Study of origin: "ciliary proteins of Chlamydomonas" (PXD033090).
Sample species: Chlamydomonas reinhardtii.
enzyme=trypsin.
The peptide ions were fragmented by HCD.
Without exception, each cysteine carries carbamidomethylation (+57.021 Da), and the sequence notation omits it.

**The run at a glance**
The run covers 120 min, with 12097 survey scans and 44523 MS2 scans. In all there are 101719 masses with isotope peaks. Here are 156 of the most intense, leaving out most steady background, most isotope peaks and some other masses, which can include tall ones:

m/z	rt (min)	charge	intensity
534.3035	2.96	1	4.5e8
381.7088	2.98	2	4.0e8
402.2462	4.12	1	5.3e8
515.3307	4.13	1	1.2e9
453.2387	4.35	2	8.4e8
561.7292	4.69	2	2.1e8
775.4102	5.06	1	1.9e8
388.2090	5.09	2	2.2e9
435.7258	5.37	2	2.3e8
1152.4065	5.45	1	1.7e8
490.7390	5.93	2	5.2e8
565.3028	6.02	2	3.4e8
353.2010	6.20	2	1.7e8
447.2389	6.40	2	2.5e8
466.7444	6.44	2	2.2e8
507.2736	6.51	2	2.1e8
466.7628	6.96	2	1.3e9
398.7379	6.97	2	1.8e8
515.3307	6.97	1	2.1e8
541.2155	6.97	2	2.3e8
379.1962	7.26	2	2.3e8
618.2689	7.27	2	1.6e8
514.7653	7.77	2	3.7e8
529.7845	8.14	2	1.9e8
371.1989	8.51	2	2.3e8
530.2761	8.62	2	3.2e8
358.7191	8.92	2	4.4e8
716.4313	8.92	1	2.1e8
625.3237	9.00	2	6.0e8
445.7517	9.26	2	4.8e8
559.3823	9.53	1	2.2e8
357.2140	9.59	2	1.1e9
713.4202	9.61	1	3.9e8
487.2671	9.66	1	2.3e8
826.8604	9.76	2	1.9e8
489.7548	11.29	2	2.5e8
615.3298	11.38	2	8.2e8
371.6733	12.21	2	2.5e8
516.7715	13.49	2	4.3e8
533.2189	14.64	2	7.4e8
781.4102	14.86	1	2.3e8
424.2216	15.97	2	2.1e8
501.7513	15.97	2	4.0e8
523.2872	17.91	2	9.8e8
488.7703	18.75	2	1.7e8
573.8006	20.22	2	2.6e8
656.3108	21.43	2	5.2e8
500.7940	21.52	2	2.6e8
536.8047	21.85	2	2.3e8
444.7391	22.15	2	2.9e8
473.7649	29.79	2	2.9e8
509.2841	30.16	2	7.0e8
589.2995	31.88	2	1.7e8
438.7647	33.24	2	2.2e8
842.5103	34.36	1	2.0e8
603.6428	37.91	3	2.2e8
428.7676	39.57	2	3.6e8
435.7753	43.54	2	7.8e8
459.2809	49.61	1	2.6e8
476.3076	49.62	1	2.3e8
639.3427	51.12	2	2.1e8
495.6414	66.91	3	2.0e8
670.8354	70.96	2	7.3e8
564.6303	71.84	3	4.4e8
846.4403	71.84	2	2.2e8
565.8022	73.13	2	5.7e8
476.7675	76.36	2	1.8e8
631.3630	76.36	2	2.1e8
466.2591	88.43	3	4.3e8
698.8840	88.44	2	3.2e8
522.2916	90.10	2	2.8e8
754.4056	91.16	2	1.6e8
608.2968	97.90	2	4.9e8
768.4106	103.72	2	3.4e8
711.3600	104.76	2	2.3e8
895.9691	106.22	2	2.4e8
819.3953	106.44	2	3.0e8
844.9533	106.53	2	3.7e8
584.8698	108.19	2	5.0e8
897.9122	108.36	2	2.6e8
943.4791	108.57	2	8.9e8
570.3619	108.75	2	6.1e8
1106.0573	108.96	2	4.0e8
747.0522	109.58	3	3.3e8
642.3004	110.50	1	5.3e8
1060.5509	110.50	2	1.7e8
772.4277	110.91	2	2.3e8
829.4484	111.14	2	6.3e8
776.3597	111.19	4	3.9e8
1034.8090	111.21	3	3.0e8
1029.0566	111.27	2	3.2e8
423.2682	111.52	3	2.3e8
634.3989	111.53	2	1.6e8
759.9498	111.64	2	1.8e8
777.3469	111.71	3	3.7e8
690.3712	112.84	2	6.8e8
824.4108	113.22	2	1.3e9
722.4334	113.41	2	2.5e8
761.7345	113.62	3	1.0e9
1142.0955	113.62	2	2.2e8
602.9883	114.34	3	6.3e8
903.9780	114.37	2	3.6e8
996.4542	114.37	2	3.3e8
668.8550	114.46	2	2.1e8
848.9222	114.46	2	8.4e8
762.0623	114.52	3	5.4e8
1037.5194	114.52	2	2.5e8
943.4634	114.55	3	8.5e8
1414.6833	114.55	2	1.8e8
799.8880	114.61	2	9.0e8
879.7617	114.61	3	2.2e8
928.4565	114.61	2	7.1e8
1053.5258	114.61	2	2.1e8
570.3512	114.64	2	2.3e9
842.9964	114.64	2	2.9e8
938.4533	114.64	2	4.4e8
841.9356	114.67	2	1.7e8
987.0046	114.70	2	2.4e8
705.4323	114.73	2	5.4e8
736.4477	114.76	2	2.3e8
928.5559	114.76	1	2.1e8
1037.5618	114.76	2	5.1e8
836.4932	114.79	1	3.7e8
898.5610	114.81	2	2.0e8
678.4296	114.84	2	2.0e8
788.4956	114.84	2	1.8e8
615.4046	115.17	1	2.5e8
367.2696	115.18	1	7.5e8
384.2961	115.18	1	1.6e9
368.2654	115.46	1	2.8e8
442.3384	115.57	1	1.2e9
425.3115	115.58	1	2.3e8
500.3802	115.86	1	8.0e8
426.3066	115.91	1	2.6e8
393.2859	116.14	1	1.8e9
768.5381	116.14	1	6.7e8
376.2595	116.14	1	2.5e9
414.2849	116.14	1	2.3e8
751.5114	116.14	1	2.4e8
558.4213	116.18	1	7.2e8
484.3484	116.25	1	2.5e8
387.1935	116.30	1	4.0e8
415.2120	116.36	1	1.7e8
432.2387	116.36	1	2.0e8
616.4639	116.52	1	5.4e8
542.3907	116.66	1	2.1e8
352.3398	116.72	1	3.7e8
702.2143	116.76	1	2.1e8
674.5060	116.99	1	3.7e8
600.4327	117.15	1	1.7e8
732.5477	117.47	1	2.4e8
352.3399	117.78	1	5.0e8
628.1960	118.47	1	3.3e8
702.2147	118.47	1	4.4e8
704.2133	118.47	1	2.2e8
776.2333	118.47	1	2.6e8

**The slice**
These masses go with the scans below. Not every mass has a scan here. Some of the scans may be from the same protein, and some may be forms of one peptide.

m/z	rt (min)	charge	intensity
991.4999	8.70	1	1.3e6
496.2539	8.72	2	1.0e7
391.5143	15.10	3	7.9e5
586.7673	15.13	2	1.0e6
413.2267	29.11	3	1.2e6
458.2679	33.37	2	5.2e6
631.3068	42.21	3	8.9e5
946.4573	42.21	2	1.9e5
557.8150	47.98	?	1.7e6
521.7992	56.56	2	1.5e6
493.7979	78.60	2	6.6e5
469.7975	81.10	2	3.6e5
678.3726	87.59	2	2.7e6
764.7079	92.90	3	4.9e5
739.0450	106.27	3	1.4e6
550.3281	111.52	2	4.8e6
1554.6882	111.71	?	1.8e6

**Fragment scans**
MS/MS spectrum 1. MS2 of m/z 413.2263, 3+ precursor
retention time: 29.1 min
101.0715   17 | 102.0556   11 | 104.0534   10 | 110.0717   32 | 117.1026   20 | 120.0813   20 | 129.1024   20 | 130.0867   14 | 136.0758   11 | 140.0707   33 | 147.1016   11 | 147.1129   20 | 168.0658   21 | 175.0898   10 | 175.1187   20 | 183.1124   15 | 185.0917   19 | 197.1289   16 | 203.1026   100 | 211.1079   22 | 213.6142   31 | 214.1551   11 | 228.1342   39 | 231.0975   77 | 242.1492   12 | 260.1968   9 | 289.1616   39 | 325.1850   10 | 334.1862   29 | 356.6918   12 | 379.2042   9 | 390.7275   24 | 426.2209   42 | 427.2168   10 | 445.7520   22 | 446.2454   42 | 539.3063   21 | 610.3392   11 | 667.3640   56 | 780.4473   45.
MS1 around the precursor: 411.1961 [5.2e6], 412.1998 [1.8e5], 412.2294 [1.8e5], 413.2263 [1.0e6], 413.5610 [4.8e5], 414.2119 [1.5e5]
Marked peaks: imm. Q at 101.0715; imm. E at 102.0556; imm. H at 110.0717; y1+ at 175.1187; a2+ at 203.1026; y4++ at 213.6142; internal QL-CO at 214.1551; internal VQ at 228.1342; b2+ at 231.0975; internal QL at 242.1492; y3+ at 289.1616; y7++ at 334.1862; y8++ at 390.7275; y4+ at 426.2209; y9-NH3++ at 446.2454; y5+ at 539.3063; y6+ at 610.3392; y7+ at 667.3640; y8+ at 780.4473
Ranked matches: {"TEVQLGALHGGR": "99%"}

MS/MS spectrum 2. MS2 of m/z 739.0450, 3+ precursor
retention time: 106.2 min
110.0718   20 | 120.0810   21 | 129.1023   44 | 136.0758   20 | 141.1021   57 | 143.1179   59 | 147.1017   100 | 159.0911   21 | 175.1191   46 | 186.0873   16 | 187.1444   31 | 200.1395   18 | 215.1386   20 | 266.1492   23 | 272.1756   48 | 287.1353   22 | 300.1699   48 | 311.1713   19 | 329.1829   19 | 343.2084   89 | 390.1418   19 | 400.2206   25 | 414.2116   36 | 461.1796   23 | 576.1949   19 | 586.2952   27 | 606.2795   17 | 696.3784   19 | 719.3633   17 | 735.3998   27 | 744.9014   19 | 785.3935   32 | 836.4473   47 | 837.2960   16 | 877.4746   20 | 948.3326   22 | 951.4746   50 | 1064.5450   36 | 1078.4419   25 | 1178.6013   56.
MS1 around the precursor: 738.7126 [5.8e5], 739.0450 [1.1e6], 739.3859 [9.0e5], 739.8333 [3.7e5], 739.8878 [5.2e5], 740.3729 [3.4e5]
Marked peaks: y1+ at 175.1191; internal APP at 266.1492; internal AAAP at 311.1713; y3+ at 343.2084; b4+ at 390.1418; b5+ at 461.1796; y6+ at 586.2952; y17-H2O++ at 735.3998; y9+ at 785.3935
Ranked matches: {"SCAAAPPAPPPGLVAAGAAGADPAR isolated at M+2": "60%", "other": "40%"}

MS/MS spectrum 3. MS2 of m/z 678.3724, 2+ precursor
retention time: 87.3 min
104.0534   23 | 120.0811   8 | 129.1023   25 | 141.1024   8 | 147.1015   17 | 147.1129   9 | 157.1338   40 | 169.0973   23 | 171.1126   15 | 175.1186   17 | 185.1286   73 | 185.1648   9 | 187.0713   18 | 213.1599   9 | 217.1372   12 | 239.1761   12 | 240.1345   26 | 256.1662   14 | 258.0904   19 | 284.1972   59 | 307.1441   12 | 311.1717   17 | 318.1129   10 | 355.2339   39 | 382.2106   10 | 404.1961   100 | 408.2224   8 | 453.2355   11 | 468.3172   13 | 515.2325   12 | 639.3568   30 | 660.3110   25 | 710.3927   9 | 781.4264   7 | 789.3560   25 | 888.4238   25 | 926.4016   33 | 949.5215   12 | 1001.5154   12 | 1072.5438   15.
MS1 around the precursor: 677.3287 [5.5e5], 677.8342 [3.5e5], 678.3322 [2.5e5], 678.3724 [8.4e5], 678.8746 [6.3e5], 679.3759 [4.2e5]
Marked peaks: y1-H2O+ at 129.1023; y1+ at 147.1129; a2+ at 157.1338; internal VA at 171.1126; b2+ at 185.1286; internal LV-CO at 185.1648; internal EG at 187.0713; internal LV at 213.1599; internal PC at 258.0904; b3+ at 284.1972; y2+ at 307.1441; b4+ at 355.2339; y3+ at 404.1961; b5+ at 468.3172; y4-NH3+ at 515.2325; y6+ at 660.3110; y7+ at 789.3560; y8+ at 888.4238; y9+ at 1001.5154; y10+ at 1072.5438
Ranked matches: {"ALVALVEGAQPCK": "99%"}

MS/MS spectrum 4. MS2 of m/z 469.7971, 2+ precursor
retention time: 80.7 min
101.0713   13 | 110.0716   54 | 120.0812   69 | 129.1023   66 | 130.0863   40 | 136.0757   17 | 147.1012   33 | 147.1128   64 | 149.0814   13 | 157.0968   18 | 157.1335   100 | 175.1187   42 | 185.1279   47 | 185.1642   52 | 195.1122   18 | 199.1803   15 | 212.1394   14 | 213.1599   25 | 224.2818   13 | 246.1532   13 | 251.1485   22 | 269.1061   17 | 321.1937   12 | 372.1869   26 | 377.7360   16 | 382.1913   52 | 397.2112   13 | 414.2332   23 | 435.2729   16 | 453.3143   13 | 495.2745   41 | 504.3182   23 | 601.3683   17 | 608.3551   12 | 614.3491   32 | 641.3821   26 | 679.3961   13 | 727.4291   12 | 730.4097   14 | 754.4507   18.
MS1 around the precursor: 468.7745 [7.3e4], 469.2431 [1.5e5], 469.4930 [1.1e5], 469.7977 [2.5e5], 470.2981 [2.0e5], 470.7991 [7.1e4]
Marked peaks: imm. H at 110.0716; y1-H2O+ at 129.1023; y1-NH3+ at 130.0863; y1+ at 147.1128; a2+ at 157.1335; b2+ at 185.1279; y5++ at 321.1937; y6++ at 377.7360; internal LHM at 382.1913; b4+ at 435.2729; internal LLHM at 495.2745; y4+ at 504.3182; y5+ at 641.3821; b6+ at 679.3961; y6+ at 754.4507
Ranked matches: {"ALLHMLLK": "85%", "other": "15%"}

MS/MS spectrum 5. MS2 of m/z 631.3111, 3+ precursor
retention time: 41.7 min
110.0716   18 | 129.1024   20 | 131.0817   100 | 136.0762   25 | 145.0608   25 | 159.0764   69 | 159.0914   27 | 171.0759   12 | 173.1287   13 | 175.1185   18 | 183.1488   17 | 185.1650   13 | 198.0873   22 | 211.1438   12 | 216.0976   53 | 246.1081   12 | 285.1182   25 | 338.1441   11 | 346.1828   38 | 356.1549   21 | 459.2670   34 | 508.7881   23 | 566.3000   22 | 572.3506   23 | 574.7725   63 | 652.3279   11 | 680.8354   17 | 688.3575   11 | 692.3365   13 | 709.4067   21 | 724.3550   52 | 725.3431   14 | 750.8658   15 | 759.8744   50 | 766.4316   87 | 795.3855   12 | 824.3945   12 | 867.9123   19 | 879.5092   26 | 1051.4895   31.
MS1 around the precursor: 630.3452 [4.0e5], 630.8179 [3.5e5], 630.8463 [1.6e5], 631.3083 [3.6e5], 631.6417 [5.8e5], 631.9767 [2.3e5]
Marked peaks: imm. H at 110.0716; a2+ at 131.0817; internal SG at 145.0608; b2+ at 159.0764; y1+ at 175.1185; internal ASG-H2O at 198.0873; internal ASG at 216.0976; b3+ at 246.1081; b4-H2O+ at 285.1182; y4+ at 346.1828; b5-H2O+ at 356.1549; y5+ at 459.2670; y10++ at 508.7881; y11++ at 566.3000; y6+ at 572.3506; y13++ at 652.3279; y14++ at 680.8354; y7+ at 709.4067; y15++ at 724.3550; y16-H2O++ at 750.8658; y16++ at 759.8744; y8+ at 766.4316; y17++ at 795.3855; y9+ at 879.5092
Ranked matches: {"SASGAASGGDDHLGHLLGGGR": "90%"}

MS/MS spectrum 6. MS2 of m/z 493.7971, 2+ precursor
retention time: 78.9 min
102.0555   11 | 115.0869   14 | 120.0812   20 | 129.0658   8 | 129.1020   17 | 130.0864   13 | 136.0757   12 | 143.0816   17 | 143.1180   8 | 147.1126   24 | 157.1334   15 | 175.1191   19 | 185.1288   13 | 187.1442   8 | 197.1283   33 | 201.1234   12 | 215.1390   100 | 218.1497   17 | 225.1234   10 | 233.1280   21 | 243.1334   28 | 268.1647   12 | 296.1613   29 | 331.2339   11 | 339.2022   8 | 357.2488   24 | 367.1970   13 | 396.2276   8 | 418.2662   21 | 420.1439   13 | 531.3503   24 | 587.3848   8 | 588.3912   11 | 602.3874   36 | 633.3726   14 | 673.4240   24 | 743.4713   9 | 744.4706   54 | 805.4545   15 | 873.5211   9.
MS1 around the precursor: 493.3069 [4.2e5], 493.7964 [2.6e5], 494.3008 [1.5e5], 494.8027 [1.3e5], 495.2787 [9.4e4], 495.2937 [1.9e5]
Marked peaks: a1+ at 102.0555; internal AA-CO at 115.0869; y1-H2O+ at 129.1020; y1-NH3+ at 130.0864; internal AA at 143.0816; y1+ at 147.1126; internal LA-CO at 157.1334; internal LA at 185.1288; y2-NH3+ at 201.1234; a2+ at 215.1390; y2+ at 218.1497; b2-H2O+ at 225.1234; b2+ at 243.1334; b3-H2O+ at 296.1613; y3+ at 331.2339; b4-H2O+ at 367.1970; y4+ at 418.2662; y5+ at 531.3503; y6+ at 602.3874; y7+ at 673.4240
Ranked matches: {"ELAAALSLAK": "99%"}

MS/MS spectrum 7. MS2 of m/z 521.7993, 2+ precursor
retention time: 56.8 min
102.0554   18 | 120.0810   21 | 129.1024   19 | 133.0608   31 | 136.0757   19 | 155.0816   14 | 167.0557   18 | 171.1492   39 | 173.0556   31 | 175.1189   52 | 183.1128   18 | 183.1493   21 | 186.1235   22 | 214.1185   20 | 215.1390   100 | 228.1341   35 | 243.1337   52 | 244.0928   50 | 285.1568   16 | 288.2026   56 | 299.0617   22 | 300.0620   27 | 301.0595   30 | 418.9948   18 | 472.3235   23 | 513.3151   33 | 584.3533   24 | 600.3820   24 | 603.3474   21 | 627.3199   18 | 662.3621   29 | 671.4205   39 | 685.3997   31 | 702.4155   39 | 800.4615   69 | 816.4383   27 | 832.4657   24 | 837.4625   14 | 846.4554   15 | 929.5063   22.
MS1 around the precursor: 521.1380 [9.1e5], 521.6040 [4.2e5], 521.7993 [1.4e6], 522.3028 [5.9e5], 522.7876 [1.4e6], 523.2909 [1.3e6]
Marked peaks: imm. E at 102.0554; y1+ at 175.1189; a2+ at 215.1390; b2+ at 243.1337; y2+ at 288.2026; y4+ at 472.3235; y5+ at 600.3820; y6+ at 671.4205; y7+ at 800.4615; y8+ at 929.5063
Ranked matches: {"LEEAQALLR": "99%"}

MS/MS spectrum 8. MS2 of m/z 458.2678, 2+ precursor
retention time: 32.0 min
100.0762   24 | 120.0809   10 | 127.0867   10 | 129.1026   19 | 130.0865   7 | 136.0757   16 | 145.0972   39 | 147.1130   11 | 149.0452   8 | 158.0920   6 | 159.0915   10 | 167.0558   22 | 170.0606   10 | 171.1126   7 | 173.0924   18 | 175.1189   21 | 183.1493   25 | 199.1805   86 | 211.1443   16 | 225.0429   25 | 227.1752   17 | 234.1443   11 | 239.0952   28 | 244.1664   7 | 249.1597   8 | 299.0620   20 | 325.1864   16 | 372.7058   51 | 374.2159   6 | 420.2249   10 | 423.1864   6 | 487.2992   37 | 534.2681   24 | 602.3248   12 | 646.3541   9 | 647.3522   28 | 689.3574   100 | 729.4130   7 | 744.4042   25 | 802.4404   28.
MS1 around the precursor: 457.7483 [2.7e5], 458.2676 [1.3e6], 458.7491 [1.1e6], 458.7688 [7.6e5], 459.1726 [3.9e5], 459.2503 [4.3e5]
Marked peaks: y1-NH3+ at 158.0920; y1+ at 175.1189; a2+ at 199.1805; b2+ at 227.1752; y3+ at 374.2159; y4+ at 487.2992; y5+ at 602.3248; y6+ at 689.3574; y7+ at 802.4404
Ranked matches: {"LLSDLQAR": "99%"}

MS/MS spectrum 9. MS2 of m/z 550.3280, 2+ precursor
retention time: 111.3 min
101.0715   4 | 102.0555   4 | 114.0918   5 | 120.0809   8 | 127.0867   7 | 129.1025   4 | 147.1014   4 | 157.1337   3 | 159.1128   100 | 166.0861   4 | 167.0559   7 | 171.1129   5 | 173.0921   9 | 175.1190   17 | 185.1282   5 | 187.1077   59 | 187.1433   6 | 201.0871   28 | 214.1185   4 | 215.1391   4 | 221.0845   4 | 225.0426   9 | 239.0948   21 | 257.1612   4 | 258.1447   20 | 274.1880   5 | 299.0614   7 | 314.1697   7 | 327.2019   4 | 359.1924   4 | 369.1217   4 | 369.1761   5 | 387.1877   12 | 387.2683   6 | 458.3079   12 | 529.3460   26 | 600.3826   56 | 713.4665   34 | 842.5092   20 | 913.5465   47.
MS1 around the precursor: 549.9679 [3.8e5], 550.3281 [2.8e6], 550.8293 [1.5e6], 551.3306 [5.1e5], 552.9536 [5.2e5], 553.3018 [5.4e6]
Marked peaks: imm. E at 102.0555; internal IA-CO at 157.1337; a2+ at 159.1128; internal VA at 171.1129; internal AE-CO at 173.0921; y1+ at 175.1190; internal IA at 185.1282; b2+ at 187.1077; internal AE at 201.0871; internal AAA at 214.1185; y2-NH3+ at 257.1612; b3+ at 258.1447; y2+ at 274.1880; internal AEI at 314.1697; internal IAAA at 327.2019; a4+ at 359.1924; b4-H2O+ at 369.1761; b4+ at 387.1877; y3+ at 387.2683; y4+ at 458.3079; y5+ at 529.3460; y6+ at 600.3826; y7+ at 713.4665; y8+ at 842.5092; y9+ at 913.5465
Ranked matches: {"SVAEIAAALVR": "99%"}

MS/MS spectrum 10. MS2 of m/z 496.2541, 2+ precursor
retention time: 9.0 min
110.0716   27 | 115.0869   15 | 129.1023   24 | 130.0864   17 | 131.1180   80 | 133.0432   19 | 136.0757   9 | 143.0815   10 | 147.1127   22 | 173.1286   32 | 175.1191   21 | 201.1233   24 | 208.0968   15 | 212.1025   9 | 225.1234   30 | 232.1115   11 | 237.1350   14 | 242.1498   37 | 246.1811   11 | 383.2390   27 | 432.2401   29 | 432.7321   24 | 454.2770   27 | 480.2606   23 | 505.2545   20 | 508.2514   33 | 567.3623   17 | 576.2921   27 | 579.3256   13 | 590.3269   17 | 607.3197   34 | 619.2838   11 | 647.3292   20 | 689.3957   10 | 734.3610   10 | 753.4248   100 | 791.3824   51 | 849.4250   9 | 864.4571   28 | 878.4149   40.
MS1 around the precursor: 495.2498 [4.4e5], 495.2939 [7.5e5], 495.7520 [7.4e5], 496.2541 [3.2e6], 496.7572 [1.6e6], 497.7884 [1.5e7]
Marked peaks: a2+ at 173.1286; y1+ at 175.1191; b2+ at 201.1233; y4+ at 505.2545; y5+ at 576.2921; y6+ at 647.3292; y7+ at 734.3610; y8+ at 791.3824; y9+ at 878.4149
Ranked matches: {"LSGSAAAQMR": "99%"}

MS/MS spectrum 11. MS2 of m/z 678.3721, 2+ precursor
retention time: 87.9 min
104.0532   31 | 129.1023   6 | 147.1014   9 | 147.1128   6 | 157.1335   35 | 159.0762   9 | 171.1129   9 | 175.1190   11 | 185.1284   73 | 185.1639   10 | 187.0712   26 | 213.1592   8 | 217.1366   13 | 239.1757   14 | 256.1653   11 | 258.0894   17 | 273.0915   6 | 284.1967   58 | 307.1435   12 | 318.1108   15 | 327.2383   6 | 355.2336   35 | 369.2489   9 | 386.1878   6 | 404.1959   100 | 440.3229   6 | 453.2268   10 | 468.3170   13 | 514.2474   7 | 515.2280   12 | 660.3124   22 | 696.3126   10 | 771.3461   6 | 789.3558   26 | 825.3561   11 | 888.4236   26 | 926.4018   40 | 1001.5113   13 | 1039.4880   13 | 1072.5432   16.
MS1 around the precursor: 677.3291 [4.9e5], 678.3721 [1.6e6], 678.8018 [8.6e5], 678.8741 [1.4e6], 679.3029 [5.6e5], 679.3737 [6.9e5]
The same precursor as scan 3. Shared peaks include that scan's y1+, y2+, y3+, y6+, y7+, y8+, y9+ and y10+.
Marked peaks: y1-H2O+ at 129.1023; y1+ at 147.1128; a2+ at 157.1335; internal VA at 171.1129; b2+ at 185.1284; internal LV-CO at 185.1639; internal LV at 213.1592; internal PC at 258.0894; b3+ at 284.1967; y2+ at 307.1435; a4+ at 327.2383; b4+ at 355.2336; y3-H2O+ at 386.1878; y3+ at 404.1959; a5+ at 440.3229; b5+ at 468.3170; y4-H2O+ at 514.2474; y4-NH3+ at 515.2280; y6+ at 660.3124; y7-H2O+ at 771.3461; y7+ at 789.3558; y8+ at 888.4236; y9+ at 1001.5113; y10+ at 1072.5432
Ranked matches: {"ALVALVEGAQPCK": "99%"}
Further peaks fit a co-eluting peptide: GEMITEQDMFR (2+, m/z 678.80): y1+ at 175.1190; b2+ at 187.0712; b3+ at 318.1108; y3+ at 453.2268; y5+ at 696.3126; y6+ at 825.3561; y7+ at 926.4018; y8+ at 1039.4880

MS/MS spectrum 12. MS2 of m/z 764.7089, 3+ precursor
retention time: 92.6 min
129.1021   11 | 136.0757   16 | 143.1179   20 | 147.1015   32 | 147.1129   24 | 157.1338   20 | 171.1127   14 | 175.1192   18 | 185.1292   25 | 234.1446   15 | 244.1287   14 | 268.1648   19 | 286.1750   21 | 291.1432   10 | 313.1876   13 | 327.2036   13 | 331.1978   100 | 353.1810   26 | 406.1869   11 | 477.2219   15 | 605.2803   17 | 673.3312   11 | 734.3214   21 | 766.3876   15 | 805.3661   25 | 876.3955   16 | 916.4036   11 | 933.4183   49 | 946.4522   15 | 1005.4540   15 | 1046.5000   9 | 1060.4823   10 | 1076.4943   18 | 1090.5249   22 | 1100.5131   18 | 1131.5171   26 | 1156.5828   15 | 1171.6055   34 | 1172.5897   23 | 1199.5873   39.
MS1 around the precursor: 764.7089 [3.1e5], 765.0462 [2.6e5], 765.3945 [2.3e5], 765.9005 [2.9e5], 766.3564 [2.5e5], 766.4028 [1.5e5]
Marked peaks: a2+ at 143.1179; b2+ at 171.1127; y1+ at 175.1192; b3+ at 268.1648; internal AALG at 313.1876; internal PGPT at 353.1810; y3+ at 406.1869; y4+ at 477.2219; y5+ at 605.2803; y6+ at 734.3214; y7+ at 805.3661; y8+ at 876.3955; y9+ at 933.4183; y10+ at 1046.5000; y11-NH3+ at 1100.5131
Ranked matches: {"AVPGPTPPEGGGSAALGAAEQACAR": "90%"}

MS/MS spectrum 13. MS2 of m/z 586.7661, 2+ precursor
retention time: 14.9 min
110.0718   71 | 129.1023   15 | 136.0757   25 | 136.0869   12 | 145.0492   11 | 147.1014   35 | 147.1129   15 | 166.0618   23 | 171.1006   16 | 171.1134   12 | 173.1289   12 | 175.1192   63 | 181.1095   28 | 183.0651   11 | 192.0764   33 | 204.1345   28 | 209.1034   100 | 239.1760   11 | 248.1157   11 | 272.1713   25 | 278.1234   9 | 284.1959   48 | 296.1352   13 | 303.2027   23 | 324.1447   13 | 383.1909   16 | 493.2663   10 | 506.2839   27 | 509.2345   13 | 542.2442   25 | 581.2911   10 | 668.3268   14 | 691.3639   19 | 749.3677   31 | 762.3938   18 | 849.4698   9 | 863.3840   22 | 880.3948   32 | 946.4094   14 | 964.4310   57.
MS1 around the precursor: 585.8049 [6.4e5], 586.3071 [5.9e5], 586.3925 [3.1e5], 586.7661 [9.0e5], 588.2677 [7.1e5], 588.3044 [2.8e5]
Marked peaks: imm. H at 110.0718; y1+ at 175.1192; a2+ at 181.1095; b2+ at 209.1034; y8-H2O++ at 542.2442; y6+ at 863.3840; y7-H2O+ at 946.4094; y7+ at 964.4310
Ranked matches: {"AHTCLNWDR": "90%"}

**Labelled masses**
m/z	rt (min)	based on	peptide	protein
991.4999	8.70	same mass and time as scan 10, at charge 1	LSGSAAAQMR	Uncharacterized protein (A0A2K3DTS5)
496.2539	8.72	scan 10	LSGSAAAQMR	Uncharacterized protein (A0A2K3DTS5)
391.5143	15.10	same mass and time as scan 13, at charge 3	AHTCLNWDR	Uncharacterized protein (A0A2K3DTS5)
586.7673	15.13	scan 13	AHTCLNWDR	Uncharacterized protein (A0A2K3DTS5)
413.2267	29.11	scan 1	TEVQLGALHGGR	Uncharacterized protein (A0A2K3DTS5)
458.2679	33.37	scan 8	LLSDLQAR	Uncharacterized protein (A0A2K3DTS5)
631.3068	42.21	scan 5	SASGAASGGDDHLGHLLGGGR	Uncharacterized protein (A0A2K3DTS5)
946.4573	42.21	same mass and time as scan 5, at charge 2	SASGAASGGDDHLGHLLGGGR	Uncharacterized protein (A0A2K3DTS5)
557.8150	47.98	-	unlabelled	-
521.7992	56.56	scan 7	LEEAQALLR	Uncharacterized protein (A0A2K3DTS5)
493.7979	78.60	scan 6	ELAAALSLAK	Uncharacterized protein (A0A2K3DTS5)
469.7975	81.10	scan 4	ALLHMLLK	Uncharacterized protein (A0A2K3DTS5)
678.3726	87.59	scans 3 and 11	ALVALVEGAQPCK	Uncharacterized protein (A0A2K3DTS5)
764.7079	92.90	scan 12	AVPGPTPPEGGGSAALGAAEQACAR	Uncharacterized protein (A0A2K3DTS5)
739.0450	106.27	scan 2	SCAAAPPAPPPGLVAAGAAGADPAR isolated at M+2 (uncertain)	Uncharacterized protein (A0A2K3DTS5), if the peptide is right
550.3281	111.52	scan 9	SVAEIAAALVR	Uncharacterized protein (A0A2K3DTS5)
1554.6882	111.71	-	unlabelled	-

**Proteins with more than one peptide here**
- Scans 1, 3, 4, 5, 6, 7, 8, 9, 10, 11, 12 and 13: 11 peptides of Uncharacterized protein (CHLRE_04g215250v5, A0A2K3DTS5). These scans cover residues 1074-1082, 1233-1253, 1441-1448, 1454-1463, 1539-1551, 1610-1620, 1844-1851, 1864-1875, 1891-1915, 1924-1932 and 2008-2017 of its 2462 residues. Scan 2 may belong here too.